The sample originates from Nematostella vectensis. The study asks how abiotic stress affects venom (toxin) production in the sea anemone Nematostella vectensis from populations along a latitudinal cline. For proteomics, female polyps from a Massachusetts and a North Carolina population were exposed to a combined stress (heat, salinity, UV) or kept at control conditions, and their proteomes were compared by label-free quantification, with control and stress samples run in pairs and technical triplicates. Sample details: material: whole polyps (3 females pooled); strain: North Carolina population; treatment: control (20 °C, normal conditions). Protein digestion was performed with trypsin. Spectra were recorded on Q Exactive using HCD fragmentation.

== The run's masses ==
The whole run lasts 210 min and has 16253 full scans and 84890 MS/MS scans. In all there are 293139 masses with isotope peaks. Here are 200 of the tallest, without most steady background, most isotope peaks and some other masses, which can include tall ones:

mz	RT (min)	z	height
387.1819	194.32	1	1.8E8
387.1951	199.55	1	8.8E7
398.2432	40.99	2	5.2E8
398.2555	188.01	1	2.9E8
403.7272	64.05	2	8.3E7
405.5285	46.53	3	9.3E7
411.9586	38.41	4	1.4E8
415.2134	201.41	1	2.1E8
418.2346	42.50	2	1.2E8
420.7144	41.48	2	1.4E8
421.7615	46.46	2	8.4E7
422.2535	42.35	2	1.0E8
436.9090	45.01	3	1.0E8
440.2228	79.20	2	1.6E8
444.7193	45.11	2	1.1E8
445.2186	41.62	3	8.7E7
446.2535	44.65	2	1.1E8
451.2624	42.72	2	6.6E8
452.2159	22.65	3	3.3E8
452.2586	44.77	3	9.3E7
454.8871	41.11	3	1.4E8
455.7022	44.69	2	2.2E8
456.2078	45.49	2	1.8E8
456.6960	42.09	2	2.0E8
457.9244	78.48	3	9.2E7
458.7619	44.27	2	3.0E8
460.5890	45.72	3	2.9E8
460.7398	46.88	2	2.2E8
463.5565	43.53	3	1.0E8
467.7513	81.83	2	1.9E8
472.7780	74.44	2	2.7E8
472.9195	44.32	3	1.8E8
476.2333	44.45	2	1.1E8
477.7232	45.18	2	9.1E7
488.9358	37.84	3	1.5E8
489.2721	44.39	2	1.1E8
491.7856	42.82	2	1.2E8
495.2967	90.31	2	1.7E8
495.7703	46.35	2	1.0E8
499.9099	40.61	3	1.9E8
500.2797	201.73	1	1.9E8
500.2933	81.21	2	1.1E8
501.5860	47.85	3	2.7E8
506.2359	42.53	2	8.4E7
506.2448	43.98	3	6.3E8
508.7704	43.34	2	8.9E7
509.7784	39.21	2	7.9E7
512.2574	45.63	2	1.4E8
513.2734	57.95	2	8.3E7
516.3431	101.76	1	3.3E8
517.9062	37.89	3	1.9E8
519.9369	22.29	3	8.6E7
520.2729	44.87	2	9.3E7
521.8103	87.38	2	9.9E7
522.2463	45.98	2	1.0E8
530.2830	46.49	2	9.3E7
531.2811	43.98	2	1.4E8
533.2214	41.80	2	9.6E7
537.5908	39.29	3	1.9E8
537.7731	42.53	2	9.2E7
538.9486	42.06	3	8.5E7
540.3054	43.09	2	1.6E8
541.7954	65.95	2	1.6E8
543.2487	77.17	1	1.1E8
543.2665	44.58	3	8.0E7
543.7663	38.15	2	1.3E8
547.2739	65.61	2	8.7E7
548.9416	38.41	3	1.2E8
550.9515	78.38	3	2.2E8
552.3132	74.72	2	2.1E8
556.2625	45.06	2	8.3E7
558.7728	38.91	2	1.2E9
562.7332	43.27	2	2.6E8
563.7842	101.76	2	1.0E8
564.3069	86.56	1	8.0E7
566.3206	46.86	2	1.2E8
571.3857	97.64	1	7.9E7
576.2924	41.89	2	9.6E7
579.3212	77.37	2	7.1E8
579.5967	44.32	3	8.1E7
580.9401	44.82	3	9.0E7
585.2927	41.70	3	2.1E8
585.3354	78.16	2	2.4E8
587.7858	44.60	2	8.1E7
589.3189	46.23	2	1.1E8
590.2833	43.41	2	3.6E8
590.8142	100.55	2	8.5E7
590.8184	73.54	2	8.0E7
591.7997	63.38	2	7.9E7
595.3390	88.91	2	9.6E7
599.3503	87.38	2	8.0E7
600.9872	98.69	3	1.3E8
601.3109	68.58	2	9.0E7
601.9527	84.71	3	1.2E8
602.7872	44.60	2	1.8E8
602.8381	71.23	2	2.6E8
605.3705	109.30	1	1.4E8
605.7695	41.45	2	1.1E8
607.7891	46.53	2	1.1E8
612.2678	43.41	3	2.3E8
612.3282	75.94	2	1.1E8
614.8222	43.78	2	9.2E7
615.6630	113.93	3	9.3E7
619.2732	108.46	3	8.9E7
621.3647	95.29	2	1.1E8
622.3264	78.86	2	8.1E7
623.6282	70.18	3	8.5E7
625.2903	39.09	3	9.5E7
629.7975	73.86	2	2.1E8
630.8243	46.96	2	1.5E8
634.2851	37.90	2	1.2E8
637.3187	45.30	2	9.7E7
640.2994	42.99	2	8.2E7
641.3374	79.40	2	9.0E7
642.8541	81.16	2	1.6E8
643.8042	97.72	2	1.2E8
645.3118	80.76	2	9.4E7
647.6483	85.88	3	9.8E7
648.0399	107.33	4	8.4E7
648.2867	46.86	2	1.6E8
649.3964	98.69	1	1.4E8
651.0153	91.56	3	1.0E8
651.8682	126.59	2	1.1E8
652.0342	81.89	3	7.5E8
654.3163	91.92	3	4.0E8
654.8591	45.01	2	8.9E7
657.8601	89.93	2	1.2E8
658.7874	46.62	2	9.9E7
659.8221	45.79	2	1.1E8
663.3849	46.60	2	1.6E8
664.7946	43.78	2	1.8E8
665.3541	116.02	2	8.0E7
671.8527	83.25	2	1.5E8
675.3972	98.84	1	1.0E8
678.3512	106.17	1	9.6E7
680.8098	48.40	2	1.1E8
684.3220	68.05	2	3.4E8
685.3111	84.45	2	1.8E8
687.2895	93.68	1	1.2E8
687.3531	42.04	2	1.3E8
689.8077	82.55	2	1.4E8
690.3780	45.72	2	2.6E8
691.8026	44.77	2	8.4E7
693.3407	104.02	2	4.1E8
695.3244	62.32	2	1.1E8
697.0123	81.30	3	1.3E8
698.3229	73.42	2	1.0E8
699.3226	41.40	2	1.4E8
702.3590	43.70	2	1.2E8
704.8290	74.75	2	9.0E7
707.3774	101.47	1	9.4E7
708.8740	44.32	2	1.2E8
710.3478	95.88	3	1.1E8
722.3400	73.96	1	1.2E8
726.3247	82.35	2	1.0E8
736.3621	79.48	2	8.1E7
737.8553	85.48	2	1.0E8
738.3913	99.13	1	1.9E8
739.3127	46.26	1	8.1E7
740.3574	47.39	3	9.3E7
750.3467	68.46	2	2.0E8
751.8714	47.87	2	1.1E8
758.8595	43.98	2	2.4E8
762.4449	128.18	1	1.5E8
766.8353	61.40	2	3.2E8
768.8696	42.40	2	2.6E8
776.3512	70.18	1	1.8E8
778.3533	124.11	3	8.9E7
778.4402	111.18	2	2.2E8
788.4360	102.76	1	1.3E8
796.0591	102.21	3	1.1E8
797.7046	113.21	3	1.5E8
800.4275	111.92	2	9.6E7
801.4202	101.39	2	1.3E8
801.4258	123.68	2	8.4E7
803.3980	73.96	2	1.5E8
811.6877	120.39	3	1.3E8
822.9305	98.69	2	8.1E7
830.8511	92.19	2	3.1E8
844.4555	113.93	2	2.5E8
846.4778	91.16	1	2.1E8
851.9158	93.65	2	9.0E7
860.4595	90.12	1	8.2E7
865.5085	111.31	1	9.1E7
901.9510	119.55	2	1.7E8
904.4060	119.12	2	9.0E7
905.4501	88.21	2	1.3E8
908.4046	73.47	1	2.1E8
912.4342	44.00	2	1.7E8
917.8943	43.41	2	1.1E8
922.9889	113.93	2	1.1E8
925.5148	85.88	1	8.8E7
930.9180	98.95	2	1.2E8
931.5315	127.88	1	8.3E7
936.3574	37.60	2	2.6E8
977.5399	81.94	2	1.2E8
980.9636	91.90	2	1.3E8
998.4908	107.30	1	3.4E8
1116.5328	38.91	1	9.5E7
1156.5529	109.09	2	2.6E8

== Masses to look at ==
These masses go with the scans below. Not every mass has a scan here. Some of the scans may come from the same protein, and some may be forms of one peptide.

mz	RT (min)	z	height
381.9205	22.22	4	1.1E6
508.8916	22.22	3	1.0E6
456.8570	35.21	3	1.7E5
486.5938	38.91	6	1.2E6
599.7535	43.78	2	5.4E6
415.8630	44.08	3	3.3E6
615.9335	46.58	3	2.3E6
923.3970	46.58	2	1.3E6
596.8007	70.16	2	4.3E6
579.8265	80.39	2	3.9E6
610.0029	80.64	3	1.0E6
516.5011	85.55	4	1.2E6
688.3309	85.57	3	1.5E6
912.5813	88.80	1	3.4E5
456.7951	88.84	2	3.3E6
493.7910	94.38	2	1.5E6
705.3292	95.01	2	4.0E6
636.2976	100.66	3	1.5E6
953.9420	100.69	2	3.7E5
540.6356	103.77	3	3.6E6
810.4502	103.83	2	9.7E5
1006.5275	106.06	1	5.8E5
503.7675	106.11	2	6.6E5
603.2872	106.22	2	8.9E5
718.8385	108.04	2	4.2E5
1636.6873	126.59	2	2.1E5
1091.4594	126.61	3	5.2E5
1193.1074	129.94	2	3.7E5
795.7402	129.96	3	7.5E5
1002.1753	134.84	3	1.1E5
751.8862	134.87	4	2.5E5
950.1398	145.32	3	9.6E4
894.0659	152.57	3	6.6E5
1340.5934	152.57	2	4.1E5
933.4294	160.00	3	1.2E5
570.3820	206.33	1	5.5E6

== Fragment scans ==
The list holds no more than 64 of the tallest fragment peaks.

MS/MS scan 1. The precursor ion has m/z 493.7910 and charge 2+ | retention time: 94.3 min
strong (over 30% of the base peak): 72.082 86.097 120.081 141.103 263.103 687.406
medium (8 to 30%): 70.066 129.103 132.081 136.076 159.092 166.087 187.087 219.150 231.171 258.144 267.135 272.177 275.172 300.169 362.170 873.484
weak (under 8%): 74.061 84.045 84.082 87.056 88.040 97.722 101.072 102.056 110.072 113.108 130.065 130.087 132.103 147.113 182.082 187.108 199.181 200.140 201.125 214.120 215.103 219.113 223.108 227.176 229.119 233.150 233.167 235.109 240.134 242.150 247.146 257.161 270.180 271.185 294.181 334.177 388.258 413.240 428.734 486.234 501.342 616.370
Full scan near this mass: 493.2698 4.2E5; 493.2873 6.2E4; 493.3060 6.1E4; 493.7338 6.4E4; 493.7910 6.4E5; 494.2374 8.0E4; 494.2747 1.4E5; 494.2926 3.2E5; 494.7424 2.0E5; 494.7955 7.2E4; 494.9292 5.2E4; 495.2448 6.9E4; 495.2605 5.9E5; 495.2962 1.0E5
Peptide: LWADLIQK (0.99)
Labelled peaks: 147.113 [y1], 275.172 [y2], 388.258 [y3], 501.342 [y4], 616.370 [y5], 687.406 [y6], 873.484 [y7], 300.169 [b2], 486.234 [b4], 129.103 [y1-H2O], 130.087 [y1-NH3], 257.161 [y2-H2O], 258.144 [y2-NH3], 428.734 [y7-NH3++], 272.177 [a2], 413.240 [int. ADLI], 84.045 [Imm-Q-NH3], 84.082 [Imm-K-NH3], 86.097 [Imm-L/I], 88.040 [Imm-D], 101.072 [Imm-Q], 159.092 [Imm-W]

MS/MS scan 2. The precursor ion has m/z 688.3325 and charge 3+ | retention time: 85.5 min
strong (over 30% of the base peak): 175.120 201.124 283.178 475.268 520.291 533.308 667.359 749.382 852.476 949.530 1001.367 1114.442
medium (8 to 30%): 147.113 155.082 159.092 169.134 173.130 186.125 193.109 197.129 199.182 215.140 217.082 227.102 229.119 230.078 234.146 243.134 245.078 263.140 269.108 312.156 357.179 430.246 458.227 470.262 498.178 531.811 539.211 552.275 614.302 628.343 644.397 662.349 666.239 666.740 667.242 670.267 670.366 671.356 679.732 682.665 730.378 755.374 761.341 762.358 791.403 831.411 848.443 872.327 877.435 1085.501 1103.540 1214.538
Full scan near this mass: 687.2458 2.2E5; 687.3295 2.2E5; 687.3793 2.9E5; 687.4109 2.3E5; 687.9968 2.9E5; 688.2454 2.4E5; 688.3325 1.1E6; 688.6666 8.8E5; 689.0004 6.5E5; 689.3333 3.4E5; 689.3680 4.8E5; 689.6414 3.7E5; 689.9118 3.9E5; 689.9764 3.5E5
Peptide: NDTAHMSDELPGKFPFTR (0.99)
Labelled peaks: 175.120 [y1], 520.291 [y4], 667.359 [y5], 852.476 [y7], 949.530 [y8], 475.268 [y8++], 531.811 [y9++], 831.411 [y14++], 230.078 [b2], 670.267 [b6], 872.327 [b8], 1001.367 [b9], 1114.442 [b10], 155.082 [int. PG], 186.125 [int. GK], 215.140 [int. EL-CO], 217.082 [int. DT], 243.134 [int. EL], 245.078 [int. DE], 269.108 [int. HM], 283.178 [int. PGK], 430.246 [int. PGKF]

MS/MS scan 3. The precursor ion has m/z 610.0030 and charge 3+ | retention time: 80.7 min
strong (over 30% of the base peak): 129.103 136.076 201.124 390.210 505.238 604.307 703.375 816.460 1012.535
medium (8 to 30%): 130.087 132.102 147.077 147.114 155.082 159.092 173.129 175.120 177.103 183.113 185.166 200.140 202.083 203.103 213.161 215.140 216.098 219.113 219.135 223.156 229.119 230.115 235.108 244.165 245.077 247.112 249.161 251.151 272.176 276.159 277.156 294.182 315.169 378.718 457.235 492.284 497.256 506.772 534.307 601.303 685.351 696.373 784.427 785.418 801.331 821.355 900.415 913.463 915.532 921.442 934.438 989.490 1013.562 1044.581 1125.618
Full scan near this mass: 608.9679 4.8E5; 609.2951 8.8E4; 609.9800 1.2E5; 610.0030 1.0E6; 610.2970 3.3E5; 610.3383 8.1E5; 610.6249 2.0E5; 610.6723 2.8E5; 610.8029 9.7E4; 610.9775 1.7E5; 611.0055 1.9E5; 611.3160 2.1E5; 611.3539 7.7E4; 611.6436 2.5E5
Peptide: LGKEEQVEVLVVDNTR (0.99)
Labelled peaks: 175.120 [y1], 390.210 [y3], 505.238 [y4], 604.307 [y5], 703.375 [y6], 816.460 [y7], 915.532 [y8], 1044.581 [y9], 685.351 [b6], 784.427 [b7], 913.463 [b8], 457.235 [b8++], 1012.535 [b9], 506.772 [b9++], 1125.618 [b10], 185.166 [int. VL-CO], 201.124 [int. VE-CO], 213.161 [int. VL], 216.098 [int. NT], 229.119 [int. VE], 315.169 [int. GKE]

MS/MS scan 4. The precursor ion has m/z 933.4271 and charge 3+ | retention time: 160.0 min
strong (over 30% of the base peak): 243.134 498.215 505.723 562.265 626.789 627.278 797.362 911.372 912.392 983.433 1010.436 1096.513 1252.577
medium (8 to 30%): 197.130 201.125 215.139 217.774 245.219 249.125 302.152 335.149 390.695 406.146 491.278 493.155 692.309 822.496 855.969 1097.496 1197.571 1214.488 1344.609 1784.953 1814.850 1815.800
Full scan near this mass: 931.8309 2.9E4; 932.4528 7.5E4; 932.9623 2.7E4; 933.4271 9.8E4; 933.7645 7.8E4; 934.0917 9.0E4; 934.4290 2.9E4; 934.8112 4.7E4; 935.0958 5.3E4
Peptide: HMQEAGADAVLEMAFTIADGLEYC(cam)R (0.99)
Labelled peaks: 335.149 [y2], 498.215 [y3], 797.362 [y6], 912.392 [y7], 983.433 [y8], 1096.513 [y9], 1197.571 [y10], 911.372 [b9], 1010.436 [b10], 505.723 [b10++], 562.265 [b11++], 1252.577 [b12], 626.789 [b12++], 692.309 [b13++], 197.130 [int. TI-H2O], 215.139 [int. TI], 243.134 [int. LE], 249.125 [int. FT]

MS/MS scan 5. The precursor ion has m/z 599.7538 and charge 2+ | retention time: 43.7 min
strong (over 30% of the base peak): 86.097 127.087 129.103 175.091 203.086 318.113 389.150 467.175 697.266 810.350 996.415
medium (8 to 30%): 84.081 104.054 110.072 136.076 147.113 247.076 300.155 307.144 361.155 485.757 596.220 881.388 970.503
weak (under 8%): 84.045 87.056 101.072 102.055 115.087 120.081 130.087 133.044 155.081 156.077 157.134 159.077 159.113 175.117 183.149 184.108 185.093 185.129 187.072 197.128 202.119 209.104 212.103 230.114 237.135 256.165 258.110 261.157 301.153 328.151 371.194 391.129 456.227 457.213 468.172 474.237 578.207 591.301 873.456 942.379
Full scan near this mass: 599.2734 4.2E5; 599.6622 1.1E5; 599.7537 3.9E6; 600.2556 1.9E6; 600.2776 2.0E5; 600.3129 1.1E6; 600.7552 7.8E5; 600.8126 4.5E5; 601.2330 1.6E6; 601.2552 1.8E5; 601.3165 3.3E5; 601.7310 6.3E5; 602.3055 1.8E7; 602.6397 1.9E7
Peptide: AMDAITEC(cam)C(cam)K (0.99)
Labelled peaks: 147.113 [y1], 307.144 [y2], 467.175 [y3], 596.220 [y4], 697.266 [y5], 810.350 [y6], 881.388 [y7], 996.415 [y8], 203.086 [b2], 318.113 [b3], 389.150 [b4], 129.103 [y1-H2O], 130.087 [y1-NH3], 578.207 [y4-H2O], 175.091 [a2], 361.155 [a4], 157.134 [int. AI-CO], 159.077 [int. DA-CO], 185.129 [int. AI], 187.072 [int. DA], 247.076 [int. MD], 300.155 [int. DAI], 391.129 [int. TEC(cam)], 84.045 [Imm-E-H2O], 84.081 [Imm-K-NH3], 86.097 [Imm-L/I], 102.055 [Imm-E], 104.054 [Imm-M], 133.044 [Imm-C(cam)]

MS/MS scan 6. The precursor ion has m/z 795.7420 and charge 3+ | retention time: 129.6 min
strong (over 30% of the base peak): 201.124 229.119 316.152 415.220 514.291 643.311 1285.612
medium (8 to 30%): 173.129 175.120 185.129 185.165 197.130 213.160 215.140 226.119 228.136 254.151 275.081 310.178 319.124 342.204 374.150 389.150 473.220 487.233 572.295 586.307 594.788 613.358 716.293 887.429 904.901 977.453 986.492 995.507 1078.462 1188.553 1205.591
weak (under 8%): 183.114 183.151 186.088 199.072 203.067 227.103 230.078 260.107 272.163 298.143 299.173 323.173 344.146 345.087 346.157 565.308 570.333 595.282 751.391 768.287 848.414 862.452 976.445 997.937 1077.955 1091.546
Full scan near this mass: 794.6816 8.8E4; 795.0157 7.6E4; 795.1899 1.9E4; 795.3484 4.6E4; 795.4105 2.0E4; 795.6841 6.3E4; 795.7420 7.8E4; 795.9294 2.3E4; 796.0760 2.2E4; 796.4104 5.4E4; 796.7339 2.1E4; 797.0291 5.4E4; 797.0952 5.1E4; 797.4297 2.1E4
Peptide: SDIVVVC(cam)GGVIPPQDYDFLYK selected as M+1 (0.99)
Labelled peaks: 310.178 [y2], 570.333 [y4], 848.414 [y6], 1188.553 [y9], 594.788 [y9++], 1285.612 [y10], 643.311 [y10++], 203.067 [b2], 316.152 [b3], 415.220 [b4], 514.291 [b5], 613.358 [b6], 887.429 [b9], 986.492 [b10], 473.220 [y7-H2O++], 298.143 [b3-H2O], 185.165 [int. IV-CO], 201.124 [int. DI-CO], 213.160 [int. IV], 226.119 [int. PQ], 229.119 [int. DI], 260.107 [int. VC(cam)], 275.081 [int. C(cam)GG], 323.173 [int. PPQ], 374.150 [int. VC(cam)GG], 716.293 [int. PPQDYD]

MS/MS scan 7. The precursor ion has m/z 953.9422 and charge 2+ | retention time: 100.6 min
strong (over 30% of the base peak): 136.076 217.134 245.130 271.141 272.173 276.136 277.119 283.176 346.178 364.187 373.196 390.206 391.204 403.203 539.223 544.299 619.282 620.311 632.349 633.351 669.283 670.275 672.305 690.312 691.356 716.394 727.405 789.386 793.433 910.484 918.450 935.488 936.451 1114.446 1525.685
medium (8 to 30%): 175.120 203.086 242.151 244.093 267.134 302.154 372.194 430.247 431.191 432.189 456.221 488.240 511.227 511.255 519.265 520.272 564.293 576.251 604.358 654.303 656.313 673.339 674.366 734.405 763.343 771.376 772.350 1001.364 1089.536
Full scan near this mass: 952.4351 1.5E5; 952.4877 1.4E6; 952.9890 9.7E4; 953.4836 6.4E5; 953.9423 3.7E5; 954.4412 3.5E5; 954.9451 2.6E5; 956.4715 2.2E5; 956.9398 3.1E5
Compared with scan 2, this peptide measures about 156.11 Da lighter. Recurring here: scan 2's b9 and b10. Shifted by that mass: scan 2's y4 to 364.187 (y3 here), y5 to 511.255 (y4 here), y8 to 793.433 (y7 here).
Peptide: NDTAHMSDELPGKFPFT (0.85)
Labelled peaks: 267.134 [y2], 364.187 [y3], 511.255 [y4], 793.433 [y7], 539.223 [b5], 1001.364 [b9], 1114.446 [b10], 772.350 [b14++], 346.178 [y3-H2O], 1525.685 [b14-H2O], 763.343 [b14-H2O++], 511.227 [a5], 283.176 [int. PGK], 430.247 [int. PGKF], 674.366 [int. PGKFPF]

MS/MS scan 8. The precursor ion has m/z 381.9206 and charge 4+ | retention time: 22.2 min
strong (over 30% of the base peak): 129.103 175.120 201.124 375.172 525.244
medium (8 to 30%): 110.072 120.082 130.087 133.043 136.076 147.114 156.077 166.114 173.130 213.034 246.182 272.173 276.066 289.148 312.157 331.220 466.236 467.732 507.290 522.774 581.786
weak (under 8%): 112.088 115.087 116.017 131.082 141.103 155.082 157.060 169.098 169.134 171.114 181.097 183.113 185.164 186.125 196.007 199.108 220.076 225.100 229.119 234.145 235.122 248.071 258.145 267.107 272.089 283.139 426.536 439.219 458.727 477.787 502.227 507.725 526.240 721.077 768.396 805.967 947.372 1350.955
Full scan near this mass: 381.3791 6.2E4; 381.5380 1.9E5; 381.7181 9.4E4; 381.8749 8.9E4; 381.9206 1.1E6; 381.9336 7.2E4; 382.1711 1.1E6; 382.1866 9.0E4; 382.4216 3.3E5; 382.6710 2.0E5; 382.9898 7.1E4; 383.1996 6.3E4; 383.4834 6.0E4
Peptide: SC(cam)DLDGKGDMDRR (0.99)
Labelled peaks: 175.120 [y1], 331.220 [y2], 166.114 [y2++], 289.148 [y4++], 375.172 [y6++], 439.219 [y7++], 467.732 [y8++], 312.157 [y8+++], 525.244 [y9++], 581.786 [y10++], 426.536 [y11+++], 248.071 [b2], 458.727 [y8-H2O++], 220.076 [a2], 112.088 [Imm-R-NH3], 133.043 [Imm-C(cam)]

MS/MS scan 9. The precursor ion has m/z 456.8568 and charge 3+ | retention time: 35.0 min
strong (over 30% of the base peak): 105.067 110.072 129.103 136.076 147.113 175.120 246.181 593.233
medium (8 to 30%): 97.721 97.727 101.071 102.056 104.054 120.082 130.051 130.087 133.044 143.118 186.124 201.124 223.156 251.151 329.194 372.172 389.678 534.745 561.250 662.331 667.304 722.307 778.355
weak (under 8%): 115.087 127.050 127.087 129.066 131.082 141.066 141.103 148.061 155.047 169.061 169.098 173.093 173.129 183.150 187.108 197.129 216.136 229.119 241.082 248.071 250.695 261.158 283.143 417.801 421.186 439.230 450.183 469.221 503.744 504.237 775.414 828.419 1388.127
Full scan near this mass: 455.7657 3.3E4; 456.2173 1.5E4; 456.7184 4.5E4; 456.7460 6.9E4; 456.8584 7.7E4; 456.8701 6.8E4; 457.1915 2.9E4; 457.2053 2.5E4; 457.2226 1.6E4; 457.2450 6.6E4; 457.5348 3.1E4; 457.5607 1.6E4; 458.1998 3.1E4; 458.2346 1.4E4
Compared with scan 8, the neutral mass is about 156.10 Da lighter. The peaks in common include scan 8's b2 and y1. Moved by the same mass, divided by the ion's charge: that scan's y8++ to 389.678 (y7++ here), y10++ to 503.744 (y9++ here).
Peptide: SC(cam)DLDGKGDMDR (0.98)
Labelled peaks: 175.120 [y1], 421.186 [y3], 593.233 [y5], 778.355 [y7], 389.678 [y7++], 503.744 [y9++], 561.250 [y10++], 248.071 [b2], 104.054 [Imm-M], 133.044 [Imm-C(cam)]

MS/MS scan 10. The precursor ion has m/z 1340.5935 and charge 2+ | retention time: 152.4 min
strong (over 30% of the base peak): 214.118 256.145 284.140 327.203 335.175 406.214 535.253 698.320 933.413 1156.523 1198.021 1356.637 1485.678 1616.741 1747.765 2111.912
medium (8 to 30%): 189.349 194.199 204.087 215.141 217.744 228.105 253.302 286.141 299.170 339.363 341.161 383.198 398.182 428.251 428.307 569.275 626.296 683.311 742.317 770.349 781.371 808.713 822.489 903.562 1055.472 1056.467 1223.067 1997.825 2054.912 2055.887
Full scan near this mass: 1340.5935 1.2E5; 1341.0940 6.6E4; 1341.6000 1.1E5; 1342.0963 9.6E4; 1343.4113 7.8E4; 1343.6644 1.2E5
Peptide: VADPWGGSYMMESLTDEIYEAGMK (0.99)
Labelled peaks: 335.175 [y3], 406.214 [y4], 535.253 [y5], 698.320 [y6], 1055.472 [y9], 1156.523 [y10], 1356.637 [y12], 1485.678 [y13], 1616.741 [y14], 1747.765 [y15], 2054.912 [y18], 2111.912 [y19], 1056.467 [y19++], 1198.021 [y21++], 286.141 [b3], 383.198 [b4], 569.275 [b5], 626.296 [b6], 683.311 [b7], 770.349 [b8], 933.413 [b9], 215.141 [int. LT], 256.145 [int. PW-CO], 284.140 [int. PW], 341.161 [int. PWG], 398.182 [int. PWGG]

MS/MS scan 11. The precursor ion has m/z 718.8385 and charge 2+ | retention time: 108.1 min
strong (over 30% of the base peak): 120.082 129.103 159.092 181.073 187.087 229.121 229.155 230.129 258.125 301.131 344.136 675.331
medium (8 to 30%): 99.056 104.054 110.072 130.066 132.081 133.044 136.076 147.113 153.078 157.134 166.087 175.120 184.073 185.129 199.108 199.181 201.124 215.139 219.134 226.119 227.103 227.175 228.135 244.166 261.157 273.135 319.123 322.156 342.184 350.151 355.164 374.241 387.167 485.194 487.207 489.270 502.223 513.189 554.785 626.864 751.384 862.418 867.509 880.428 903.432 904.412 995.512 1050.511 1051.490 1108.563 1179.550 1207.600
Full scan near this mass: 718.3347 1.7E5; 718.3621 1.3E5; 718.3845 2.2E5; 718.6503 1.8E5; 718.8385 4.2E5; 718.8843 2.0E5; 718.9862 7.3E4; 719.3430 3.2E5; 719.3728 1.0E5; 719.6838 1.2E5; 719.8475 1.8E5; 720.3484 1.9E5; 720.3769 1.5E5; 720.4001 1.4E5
Peptide: AWEFNNWDLNK (0.99)
Labelled peaks: 147.113 [y1], 261.157 [y2], 374.241 [y3], 489.270 [y4], 903.432 [y7], 1050.511 [y8], 1179.550 [y9], 258.125 [b2], 387.167 [b3], 129.103 [y1-H2O], 230.129 [a2], 120.082 [Imm-F], 159.092 [Imm-W]

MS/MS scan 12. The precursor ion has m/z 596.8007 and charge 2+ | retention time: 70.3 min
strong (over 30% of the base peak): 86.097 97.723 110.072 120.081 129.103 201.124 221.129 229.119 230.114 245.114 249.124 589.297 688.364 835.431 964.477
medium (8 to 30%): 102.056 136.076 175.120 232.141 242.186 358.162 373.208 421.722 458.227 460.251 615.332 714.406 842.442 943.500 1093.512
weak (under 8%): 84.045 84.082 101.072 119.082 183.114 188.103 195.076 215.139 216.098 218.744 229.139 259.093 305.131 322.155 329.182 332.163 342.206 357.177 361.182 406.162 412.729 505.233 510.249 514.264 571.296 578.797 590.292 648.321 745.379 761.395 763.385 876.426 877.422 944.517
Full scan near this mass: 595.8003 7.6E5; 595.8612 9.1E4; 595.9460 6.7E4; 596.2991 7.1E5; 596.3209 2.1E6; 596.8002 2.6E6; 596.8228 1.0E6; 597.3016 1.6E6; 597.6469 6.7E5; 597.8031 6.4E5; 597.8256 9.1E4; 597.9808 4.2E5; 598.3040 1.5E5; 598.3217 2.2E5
Peptide: VEEFVEVEGR (0.99)
Labelled peaks: 175.120 [y1], 232.141 [y2], 361.182 [y3], 460.251 [y4], 589.297 [y5], 688.364 [y6], 835.431 [y7], 964.477 [y8], 1093.512 [y9], 229.119 [b2], 358.162 [b3], 505.233 [b4], 201.124 [a2], 406.162 [int. EEF], 84.045 [Imm-E-H2O], 102.056 [Imm-E], 120.081 [Imm-F]

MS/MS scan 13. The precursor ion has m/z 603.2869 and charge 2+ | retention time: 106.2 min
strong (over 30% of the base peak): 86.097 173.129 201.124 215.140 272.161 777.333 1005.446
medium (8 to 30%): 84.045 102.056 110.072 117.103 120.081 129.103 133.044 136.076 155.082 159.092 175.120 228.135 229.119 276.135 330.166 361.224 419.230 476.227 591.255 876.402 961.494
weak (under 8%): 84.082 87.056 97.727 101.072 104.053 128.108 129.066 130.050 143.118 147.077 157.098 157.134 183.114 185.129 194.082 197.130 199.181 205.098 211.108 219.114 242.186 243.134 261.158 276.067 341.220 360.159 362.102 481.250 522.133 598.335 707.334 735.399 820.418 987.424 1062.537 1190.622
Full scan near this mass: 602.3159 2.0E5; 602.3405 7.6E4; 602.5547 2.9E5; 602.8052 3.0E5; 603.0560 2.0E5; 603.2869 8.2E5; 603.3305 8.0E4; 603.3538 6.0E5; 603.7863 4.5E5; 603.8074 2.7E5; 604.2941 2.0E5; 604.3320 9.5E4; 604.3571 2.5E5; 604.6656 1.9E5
Peptide: SIEVWDWDR (0.99)
Labelled peaks: 175.120 [y1], 476.227 [y3], 591.255 [y4], 777.333 [y5], 876.402 [y6], 1005.446 [y7], 201.124 [b2], 330.166 [b3], 183.114 [b2-H2O], 173.129 [a2], 211.108 [int. EV-H2O], 215.140 [int. IE-CO], 229.119 [int. EV], 243.134 [int. IE], 84.045 [Imm-E-H2O], 86.097 [Imm-L/I], 102.056 [Imm-E], 159.092 [Imm-W]

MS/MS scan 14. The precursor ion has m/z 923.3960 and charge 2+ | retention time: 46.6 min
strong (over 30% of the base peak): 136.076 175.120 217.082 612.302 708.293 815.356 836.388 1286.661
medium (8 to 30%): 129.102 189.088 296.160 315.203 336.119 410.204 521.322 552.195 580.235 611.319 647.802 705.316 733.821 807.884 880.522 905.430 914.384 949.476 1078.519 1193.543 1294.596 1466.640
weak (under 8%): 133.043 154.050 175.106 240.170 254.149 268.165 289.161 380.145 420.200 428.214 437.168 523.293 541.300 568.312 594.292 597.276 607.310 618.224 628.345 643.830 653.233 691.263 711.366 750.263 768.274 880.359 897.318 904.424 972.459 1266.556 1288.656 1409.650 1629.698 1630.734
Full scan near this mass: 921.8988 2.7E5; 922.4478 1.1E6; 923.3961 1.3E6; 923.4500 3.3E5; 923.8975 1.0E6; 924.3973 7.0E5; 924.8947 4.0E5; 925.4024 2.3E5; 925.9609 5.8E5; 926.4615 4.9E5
Peptide: SEYGDTDEIKQC(cam)MNR (0.99)
Labelled peaks: 175.120 [y1], 289.161 [y2], 420.200 [y3], 580.235 [y4], 708.293 [y5], 836.388 [y6], 949.476 [y7], 1078.519 [y8], 1193.543 [y9], 597.276 [y9++], 1294.596 [y10], 647.802 [y10++], 705.316 [y11++], 1466.640 [y12], 733.821 [y12++], 1629.698 [y13], 815.356 [y13++], 217.082 [b2], 380.145 [b3], 437.168 [b4], 552.195 [b5], 653.233 [b6], 768.274 [b7], 897.318 [b8], 1266.556 [b11], 691.263 [y5-NH3], 750.263 [b7-H2O], 189.088 [a2], 914.384 [parent-H2O++], 336.119 [int. YGD], 133.043 [Imm-C(cam)], 136.076 [Imm-Y]

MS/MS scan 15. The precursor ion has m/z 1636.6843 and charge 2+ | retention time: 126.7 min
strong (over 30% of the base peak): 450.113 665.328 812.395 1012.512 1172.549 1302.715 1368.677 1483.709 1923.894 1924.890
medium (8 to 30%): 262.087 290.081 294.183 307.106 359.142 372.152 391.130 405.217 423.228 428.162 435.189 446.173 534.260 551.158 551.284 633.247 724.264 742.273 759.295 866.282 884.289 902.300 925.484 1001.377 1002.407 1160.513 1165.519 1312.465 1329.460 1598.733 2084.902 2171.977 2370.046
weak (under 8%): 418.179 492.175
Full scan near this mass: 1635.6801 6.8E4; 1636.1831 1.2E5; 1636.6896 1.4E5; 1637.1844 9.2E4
Peptide: SYTTC(cam)EC(cam)PTSC(cam)PDLDDPVC(cam)SIFNQEFK selected as M+2 (0.99)
Labelled peaks: 294.183 [y2], 423.228 [y3], 551.284 [y4], 665.328 [y5], 812.395 [y6], 925.484 [y7], 1012.512 [y8], 1172.549 [y9], 1368.677 [y11], 1483.709 [y12], 1598.733 [y13], 1923.894 [y16], 742.273 [b6], 902.300 [b7], 405.217 [y3-H2O], 534.260 [y4-NH3], 435.189 [b4-H2O], 724.264 [b6-H2O], 884.289 [b7-H2O], 1329.460 [b11-H2O], 262.087 [int. TC(cam)], 290.081 [int. C(cam)E], 359.142 [int. C(cam)PT], 372.152 [int. NQE], 391.130 [int. TC(cam)E], 446.173 [int. C(cam)PTS], 450.113 [int. C(cam)EC(cam)], 1924.890 [y16 13C]

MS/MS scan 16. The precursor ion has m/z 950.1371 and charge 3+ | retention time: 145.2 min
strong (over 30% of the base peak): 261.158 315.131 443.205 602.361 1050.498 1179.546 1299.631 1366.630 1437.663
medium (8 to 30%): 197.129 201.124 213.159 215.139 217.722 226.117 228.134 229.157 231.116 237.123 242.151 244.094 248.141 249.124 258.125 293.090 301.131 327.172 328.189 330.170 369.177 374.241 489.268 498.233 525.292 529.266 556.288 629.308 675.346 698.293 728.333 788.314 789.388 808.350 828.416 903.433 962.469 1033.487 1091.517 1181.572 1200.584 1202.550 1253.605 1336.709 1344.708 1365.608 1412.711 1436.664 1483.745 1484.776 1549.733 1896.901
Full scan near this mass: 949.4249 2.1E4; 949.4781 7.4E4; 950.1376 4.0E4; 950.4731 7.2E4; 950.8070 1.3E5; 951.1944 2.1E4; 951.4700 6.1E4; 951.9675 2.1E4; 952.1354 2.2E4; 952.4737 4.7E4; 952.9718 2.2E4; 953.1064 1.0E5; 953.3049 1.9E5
Compared with scan 11, the neutral mass is about 1411.73 Da heavier. The peaks in common include that scan's y2, y3, y4, y7, y8 and y9.
Peptide: GEQLTGDEIKEVLAWEFNNWDLNK (0.99)
Labelled peaks: 261.158 [y2], 374.241 [y3], 489.268 [y4], 675.346 [y5], 789.388 [y6], 903.433 [y7], 1050.498 [y8], 1179.546 [y9], 1365.608 [y10], 1436.664 [y11], 1549.733 [y12], 315.131 [b3], 529.266 [b5], 1200.584 [b11], 1299.631 [b12], 1412.711 [b13], 1483.745 [b14], 1033.487 [y8-NH3], 197.129 [int. LT-H2O], 213.159 [int. VL], 215.139 [int. LT], 228.134 [int. LN], 242.151 [int. QL], 258.125 [int. AW], 301.131 [int. NW]

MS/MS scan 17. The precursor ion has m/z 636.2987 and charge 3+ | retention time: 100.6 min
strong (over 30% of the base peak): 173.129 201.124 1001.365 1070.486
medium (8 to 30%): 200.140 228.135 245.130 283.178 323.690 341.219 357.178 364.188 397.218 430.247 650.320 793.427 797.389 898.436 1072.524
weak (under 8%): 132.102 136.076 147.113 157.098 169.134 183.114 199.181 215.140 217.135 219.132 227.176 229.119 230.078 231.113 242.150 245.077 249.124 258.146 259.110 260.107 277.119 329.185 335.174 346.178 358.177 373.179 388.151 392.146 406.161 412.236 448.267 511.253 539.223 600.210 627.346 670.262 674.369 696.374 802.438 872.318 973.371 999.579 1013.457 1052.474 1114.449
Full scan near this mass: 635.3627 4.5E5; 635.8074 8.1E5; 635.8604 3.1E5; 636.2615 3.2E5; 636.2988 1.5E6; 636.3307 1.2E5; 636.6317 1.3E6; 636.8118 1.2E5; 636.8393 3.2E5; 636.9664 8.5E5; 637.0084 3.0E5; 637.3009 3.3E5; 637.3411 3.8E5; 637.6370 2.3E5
Same neutral mass as scan 7, in a different charge state and at about the same time. Recurring here: that scan's b5, b9, b10, y3, y4 and y7.
Peptide: NDTAHMSDELPGKFPFT (0.99)
Labelled peaks: 364.188 [y3], 511.253 [y4], 696.374 [y6], 793.427 [y7], 397.218 [y7++], 230.078 [b2], 539.223 [b5], 670.262 [b6], 872.318 [b8], 1001.365 [b9], 1114.449 [b10], 249.124 [y2-H2O], 346.178 [y3-H2O], 973.371 [a9], 283.178 [int. PGK], 430.247 [int. PGKF], 674.369 [int. PGKFPF]

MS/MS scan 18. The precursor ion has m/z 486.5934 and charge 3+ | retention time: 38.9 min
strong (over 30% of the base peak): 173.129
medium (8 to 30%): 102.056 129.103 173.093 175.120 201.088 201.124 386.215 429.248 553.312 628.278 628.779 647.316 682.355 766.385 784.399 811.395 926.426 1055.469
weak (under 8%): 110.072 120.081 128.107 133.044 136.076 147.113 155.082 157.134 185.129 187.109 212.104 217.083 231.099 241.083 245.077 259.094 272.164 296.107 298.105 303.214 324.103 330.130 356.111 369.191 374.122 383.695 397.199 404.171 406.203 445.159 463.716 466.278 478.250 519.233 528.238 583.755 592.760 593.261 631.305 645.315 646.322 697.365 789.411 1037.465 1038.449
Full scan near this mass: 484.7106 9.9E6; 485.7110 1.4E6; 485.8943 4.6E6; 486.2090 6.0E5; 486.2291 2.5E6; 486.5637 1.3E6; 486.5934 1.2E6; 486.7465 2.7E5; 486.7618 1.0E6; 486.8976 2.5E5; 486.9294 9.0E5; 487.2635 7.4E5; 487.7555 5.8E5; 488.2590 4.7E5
Peptide: none found

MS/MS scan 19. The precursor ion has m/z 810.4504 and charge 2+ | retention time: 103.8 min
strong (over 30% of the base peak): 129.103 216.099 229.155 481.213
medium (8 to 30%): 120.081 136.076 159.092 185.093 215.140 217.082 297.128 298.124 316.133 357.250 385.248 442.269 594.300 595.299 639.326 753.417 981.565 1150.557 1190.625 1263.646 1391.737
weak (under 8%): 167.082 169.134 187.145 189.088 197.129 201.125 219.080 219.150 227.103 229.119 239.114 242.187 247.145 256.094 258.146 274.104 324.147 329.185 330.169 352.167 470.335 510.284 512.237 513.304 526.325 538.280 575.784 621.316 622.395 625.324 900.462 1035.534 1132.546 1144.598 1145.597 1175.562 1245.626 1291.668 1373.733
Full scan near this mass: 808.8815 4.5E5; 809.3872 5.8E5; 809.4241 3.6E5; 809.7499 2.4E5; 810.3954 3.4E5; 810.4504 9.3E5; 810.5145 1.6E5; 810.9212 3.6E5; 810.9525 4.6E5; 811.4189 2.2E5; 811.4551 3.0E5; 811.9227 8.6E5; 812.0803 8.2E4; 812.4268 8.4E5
Peptide: LTWHTPEGIDIKPL (0.99)
Labelled peaks: 229.155 [y2], 357.250 [y3], 470.335 [y4], 981.565 [y9], 215.140 [b2], 538.280 [b4], 639.326 [b5], 1035.534 [b9], 1150.557 [b10], 575.784 [b10++], 1263.646 [b11], 1391.737 [b12], 197.129 [b2-H2O], 621.316 [b5-H2O], 1132.546 [b10-H2O], 1245.626 [b11-H2O], 1373.733 [b12-H2O], 187.145 [a2], 510.284 [a4], 512.237 [int. PEGID], 625.324 [int. PEGIDI], 159.092 [Imm-W]

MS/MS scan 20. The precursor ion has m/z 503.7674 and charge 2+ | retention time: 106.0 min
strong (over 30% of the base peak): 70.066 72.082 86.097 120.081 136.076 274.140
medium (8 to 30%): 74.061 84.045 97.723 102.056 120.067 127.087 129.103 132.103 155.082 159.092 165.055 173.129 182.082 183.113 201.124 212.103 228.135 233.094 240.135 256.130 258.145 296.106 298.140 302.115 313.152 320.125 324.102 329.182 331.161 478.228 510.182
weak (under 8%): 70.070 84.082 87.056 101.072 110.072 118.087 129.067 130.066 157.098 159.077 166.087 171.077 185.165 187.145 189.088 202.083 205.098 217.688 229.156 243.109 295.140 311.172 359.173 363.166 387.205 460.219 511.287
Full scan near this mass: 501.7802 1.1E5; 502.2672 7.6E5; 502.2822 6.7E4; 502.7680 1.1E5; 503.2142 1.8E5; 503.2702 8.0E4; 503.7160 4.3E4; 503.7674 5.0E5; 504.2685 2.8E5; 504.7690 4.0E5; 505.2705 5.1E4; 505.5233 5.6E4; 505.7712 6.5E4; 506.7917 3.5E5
Peptide: AGVTSIFGPGT (0.99)
Labelled peaks: 120.067 [y1], 274.140 [y3], 331.161 [y4], 478.228 [y5], 129.067 [b2], 228.135 [b3], 329.182 [b4], 102.056 [y1-H2O], 159.077 [y2-H2O], 256.130 [y3-H2O], 313.152 [y4-H2O], 460.219 [y5-H2O], 311.172 [b4-H2O], 511.287 [b6-H2O], 101.072 [a2], 127.087 [int. GP-CO], 129.103 [int. GV-CO], 155.082 [int. GP], 157.098 [int. GV], 171.077 [int. TS-H2O], 173.129 [int. VT-CO], 183.113 [int. VT-H2O], 189.088 [int. TS], 201.124 [int. VT], 205.098 [int. FG], 212.103 [int. GPG], 240.135 [int. GVT-H2O], 258.145 [int. GVT], 359.173 [int. FGPG], 70.066 [Imm-P], 72.082 [Imm-V], 74.061 [Imm-T], 86.097 [Imm-L/I], 120.081 [Imm-F]

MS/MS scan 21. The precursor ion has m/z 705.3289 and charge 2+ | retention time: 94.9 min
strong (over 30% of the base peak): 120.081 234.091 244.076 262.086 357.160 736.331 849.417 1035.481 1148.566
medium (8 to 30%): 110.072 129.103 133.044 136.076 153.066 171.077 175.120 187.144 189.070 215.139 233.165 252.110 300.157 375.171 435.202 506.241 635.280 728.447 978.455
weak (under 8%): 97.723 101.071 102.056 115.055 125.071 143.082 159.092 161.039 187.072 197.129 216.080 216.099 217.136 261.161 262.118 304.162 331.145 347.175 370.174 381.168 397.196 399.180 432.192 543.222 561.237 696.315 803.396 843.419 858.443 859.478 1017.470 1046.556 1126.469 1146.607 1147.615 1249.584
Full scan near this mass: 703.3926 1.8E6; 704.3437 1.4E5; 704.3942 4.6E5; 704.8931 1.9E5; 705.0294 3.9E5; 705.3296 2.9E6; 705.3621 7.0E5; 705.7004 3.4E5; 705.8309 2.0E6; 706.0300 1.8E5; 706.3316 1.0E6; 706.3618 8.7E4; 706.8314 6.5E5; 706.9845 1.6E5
Peptide: C(cam)TLGEITEAMER (0.99)
Labelled peaks: 175.120 [y1], 304.162 [y2], 435.202 [y3], 506.241 [y4], 635.280 [y5], 736.331 [y6], 849.417 [y7], 978.455 [y8], 1035.481 [y9], 1148.566 [y10], 262.086 [b2], 375.171 [b3], 432.192 [b4], 561.237 [b5], 1017.470 [y9-H2O], 244.076 [b2-H2O], 357.160 [b3-H2O], 543.222 [b5-H2O], 133.044 [a1], 234.091 [a2], 347.175 [a3], 696.315 [parent-H2O++], 187.072 [int. GE], 187.144 [int. TL-CO], 197.129 [int. TL-H2O], 215.139 [int. TL], 300.157 [int. LGE], 102.056 [Imm-E]

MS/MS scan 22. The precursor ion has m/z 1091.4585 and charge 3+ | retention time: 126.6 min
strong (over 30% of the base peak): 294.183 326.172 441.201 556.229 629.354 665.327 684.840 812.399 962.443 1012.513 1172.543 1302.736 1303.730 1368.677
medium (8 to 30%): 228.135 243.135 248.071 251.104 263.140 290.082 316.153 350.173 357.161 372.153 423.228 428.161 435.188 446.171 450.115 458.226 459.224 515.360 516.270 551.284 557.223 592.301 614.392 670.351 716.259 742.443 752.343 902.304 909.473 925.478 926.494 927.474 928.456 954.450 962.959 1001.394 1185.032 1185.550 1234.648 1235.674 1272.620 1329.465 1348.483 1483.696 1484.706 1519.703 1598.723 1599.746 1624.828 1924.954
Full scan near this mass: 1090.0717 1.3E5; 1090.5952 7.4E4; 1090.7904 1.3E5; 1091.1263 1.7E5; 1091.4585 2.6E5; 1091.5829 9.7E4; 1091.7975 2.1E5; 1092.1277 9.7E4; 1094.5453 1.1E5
Peptide: SYTTC(cam)EC(cam)PTSC(cam)PDLDDPVC(cam)SIFNQEFK selected as M+2 (0.99)
Labelled peaks: 294.183 [y2], 423.228 [y3], 551.284 [y4], 665.327 [y5], 812.399 [y6], 925.478 [y7], 1012.513 [y8], 1172.543 [y9], 1368.677 [y11], 684.840 [y11++], 1483.696 [y12], 1598.723 [y13], 962.443 [y16++], 1185.032 [y20++], 251.104 [b2], 902.304 [b7], 435.188 [b4-H2O], 1329.465 [b11-H2O], 248.071 [int. SC(cam)], 290.082 [int. C(cam)E], 326.172 [int. PDL], 357.161 [int. PVC(cam)], 372.153 [int. NQE], 441.201 [int. PDLD], 446.171 [int. C(cam)PTS], 450.115 [int. C(cam)EC(cam)], 556.229 [int. PDLDD], 1484.706 [y12 13C]

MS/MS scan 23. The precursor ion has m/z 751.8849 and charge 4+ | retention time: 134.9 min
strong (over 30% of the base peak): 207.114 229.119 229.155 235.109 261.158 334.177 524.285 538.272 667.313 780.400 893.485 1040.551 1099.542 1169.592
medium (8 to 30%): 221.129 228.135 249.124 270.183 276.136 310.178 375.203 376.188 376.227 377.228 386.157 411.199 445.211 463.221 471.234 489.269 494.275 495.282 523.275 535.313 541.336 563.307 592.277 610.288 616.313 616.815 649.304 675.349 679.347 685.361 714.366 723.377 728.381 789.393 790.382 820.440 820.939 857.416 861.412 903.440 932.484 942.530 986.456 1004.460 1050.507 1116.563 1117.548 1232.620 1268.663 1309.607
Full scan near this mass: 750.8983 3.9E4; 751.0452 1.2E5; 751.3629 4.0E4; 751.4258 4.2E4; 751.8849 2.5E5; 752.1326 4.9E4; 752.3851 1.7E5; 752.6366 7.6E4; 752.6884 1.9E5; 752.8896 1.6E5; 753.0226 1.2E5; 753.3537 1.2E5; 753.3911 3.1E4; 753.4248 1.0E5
Compared with scan 16, the neutral mass is about 156.12 Da heavier. Recurring here: scan 16's y2, y4, y5, y6, y7 and y8.
Peptide: RGEQLTGDEIKEVLAWEFNNWDLNK (0.99)
Labelled peaks: 261.158 [y2], 489.269 [y4], 675.349 [y5], 789.393 [y6], 903.440 [y7], 1050.507 [y8], 471.234 [b4], 685.361 [b6], 857.416 [b8], 986.456 [b9], 1099.542 [b10], 728.381 [b13++], 820.440 [b15++], 820.939 [b15++ 13C]

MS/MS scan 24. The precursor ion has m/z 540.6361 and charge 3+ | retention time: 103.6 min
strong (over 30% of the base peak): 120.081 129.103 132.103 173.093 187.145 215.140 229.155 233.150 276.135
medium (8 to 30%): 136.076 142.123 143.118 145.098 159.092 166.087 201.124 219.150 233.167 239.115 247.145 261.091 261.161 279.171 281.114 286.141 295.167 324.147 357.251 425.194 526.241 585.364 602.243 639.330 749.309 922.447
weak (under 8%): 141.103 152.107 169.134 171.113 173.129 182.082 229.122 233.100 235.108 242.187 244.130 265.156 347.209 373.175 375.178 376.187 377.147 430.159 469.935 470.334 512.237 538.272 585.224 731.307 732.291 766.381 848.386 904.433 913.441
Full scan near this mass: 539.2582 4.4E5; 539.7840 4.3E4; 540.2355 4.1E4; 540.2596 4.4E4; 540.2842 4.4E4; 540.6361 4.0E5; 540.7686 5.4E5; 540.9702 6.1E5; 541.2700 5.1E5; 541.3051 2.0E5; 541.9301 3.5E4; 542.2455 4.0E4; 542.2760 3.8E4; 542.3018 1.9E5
The same neutral mass as scan 19, in a different charge state and at about the same time. Shared peaks include that scan's b2, b5, y2, y3 and y4.
Peptide: LTWHTPEGIDIKPL (0.99)
Labelled peaks: 132.103 [y1], 229.155 [y2], 357.251 [y3], 470.334 [y4], 585.364 [y5], 215.140 [b2], 639.330 [b5], 922.447 [b8], 904.433 [b8-H2O], 187.145 [a2], 286.141 [int. GID], 425.194 [int. TWH], 512.237 [int. PEGID], 526.241 [int. TWHT], 159.092 [Imm-W]

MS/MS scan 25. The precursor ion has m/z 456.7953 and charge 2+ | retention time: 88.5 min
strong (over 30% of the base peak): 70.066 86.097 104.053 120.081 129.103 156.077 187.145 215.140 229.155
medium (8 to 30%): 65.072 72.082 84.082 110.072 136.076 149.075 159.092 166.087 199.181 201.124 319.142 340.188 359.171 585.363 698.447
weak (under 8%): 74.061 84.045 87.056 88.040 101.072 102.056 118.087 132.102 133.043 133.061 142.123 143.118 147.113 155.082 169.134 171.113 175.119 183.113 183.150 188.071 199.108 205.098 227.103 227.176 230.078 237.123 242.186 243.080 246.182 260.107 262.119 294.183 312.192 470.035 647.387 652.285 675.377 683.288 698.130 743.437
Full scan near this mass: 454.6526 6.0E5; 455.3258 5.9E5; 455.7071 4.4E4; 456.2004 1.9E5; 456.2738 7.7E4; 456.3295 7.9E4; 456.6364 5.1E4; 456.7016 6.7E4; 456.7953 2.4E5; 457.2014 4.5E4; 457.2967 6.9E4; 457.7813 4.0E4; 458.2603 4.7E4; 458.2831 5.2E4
Peptide: TLIPELVK (0.90)
Labelled peaks: 147.113 [y1], 246.182 [y2], 585.363 [y5], 698.447 [y6], 215.140 [b2], 129.103 [y1-H2O], 229.155 [y2-NH3], 74.061 [a1], 187.145 [a2], 199.108 [int. PE-CO], 199.181 [int. LI-CO], 227.103 [int. PE], 227.176 [int. LI], 340.188 [int. IPE], 70.066 [Imm-P], 72.082 [Imm-V], 84.045 [Imm-E-H2O], 84.082 [Imm-K-NH3], 86.097 [Imm-L/I], 102.056 [Imm-E]

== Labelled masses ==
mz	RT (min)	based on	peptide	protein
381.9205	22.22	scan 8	SC(cam)DLDGKGDMDRR	Kazal-like domain-containing protein (A7SPL6)
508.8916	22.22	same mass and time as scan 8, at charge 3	SC(cam)DLDGKGDMDRR	Kazal-like domain-containing protein (A7SPL6)
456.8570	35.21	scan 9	SC(cam)DLDGKGDMDR	Kazal-like domain-containing protein (A7SPL6)
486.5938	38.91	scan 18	unlabelled	-
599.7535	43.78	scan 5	AMDAITEC(cam)C(cam)K	methylmalonyl-CoA mutase (A7RHJ6)
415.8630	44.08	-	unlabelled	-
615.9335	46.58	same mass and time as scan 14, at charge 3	SEYGDTDEIKQC(cam)MNR	methylmalonyl-CoA mutase (A7RHJ6)
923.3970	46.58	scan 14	SEYGDTDEIKQC(cam)MNR	methylmalonyl-CoA mutase (A7RHJ6)
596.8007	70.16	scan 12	VEEFVEVEGR	methylmalonyl-CoA mutase (A7RHJ6)
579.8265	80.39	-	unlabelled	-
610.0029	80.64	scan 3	LGKEEQVEVLVVDNTR	methylmalonyl-CoA mutase (A7RHJ6)
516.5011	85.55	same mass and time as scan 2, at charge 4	NDTAHMSDELPGKFPFTR	methylmalonyl-CoA mutase (A7RHJ6)
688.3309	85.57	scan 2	NDTAHMSDELPGKFPFTR	methylmalonyl-CoA mutase (A7RHJ6)
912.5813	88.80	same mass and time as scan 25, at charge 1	TLIPELVK	methylmalonyl-CoA mutase (A7RHJ6)
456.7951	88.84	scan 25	TLIPELVK	methylmalonyl-CoA mutase (A7RHJ6)
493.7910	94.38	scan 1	LWADLIQK	methylmalonyl-CoA mutase (A7RHJ6)
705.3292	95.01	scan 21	C(cam)TLGEITEAMER	methylmalonyl-CoA mutase (A7RHJ6)
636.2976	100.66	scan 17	NDTAHMSDELPGKFPFT	methylmalonyl-CoA mutase (A7RHJ6)
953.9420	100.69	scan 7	NDTAHMSDELPGKFPFT	methylmalonyl-CoA mutase (A7RHJ6)
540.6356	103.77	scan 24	LTWHTPEGIDIKPL	methylmalonyl-CoA mutase (A7RHJ6)
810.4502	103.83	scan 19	LTWHTPEGIDIKPL	methylmalonyl-CoA mutase (A7RHJ6)
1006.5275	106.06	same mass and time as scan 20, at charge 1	AGVTSIFGPGT	methylmalonyl-CoA mutase (A7RHJ6)
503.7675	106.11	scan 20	AGVTSIFGPGT	methylmalonyl-CoA mutase (A7RHJ6)
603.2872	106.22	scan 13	SIEVWDWDR	protein kinase C (A7RUL8)
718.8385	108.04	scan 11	AWEFNNWDLNK	Kazal-like domain-containing protein (A7SPL6)
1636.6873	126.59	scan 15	SYTTC(cam)EC(cam)PTSC(cam)PDLDDPVC(cam)SIFNQEFK selected as M+2	Kazal-like domain-containing protein (A7SPL6)
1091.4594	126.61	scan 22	SYTTC(cam)EC(cam)PTSC(cam)PDLDDPVC(cam)SIFNQEFK selected as M+2	Kazal-like domain-containing protein (A7SPL6)
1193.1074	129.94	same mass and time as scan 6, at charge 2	SDIVVVC(cam)GGVIPPQDYDFLYK selected as M+1	methylmalonyl-CoA mutase (A7RHJ6)
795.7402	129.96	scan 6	SDIVVVC(cam)GGVIPPQDYDFLYK selected as M+1	methylmalonyl-CoA mutase (A7RHJ6)
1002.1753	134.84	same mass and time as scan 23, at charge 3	RGEQLTGDEIKEVLAWEFNNWDLNK	Kazal-like domain-containing protein (A7SPL6)
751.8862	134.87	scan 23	RGEQLTGDEIKEVLAWEFNNWDLNK	Kazal-like domain-containing protein (A7SPL6)
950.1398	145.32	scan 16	GEQLTGDEIKEVLAWEFNNWDLNK	Kazal-like domain-containing protein (A7SPL6)
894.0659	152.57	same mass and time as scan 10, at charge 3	VADPWGGSYMMESLTDEIYEAGMK	methylmalonyl-CoA mutase (A7RHJ6)
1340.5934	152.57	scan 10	VADPWGGSYMMESLTDEIYEAGMK	methylmalonyl-CoA mutase (A7RHJ6)
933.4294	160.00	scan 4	HMQEAGADAVLEMAFTIADGLEYC(cam)R	methylmalonyl-CoA mutase (A7RHJ6)
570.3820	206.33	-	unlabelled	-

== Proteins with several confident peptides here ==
- Scans 1, 2, 3, 4, 5, 6, 7, 10, 12, 14, 17, 19, 20, 21, 24 and 25: 14 peptides of methylmalonyl-CoA mutase (NEMVEDRAFT_v1g238314, A7RHJ6). These scans cover residues 54-67, 71-88, 260-284, 323-330, 468-491, 541-556, 580-589, 607-618, 636-660, 727-734 and 742-773 of its 800 residues.
- Scans 8, 9, 11, 15, 16, 22 and 23: 6 peptides of Kazal-like domain-containing protein (NEMVEDRAFT_v1g215469, A7SPL6). These scans cover residues 48-74, 145-169 and 198-210 of its 230 residues.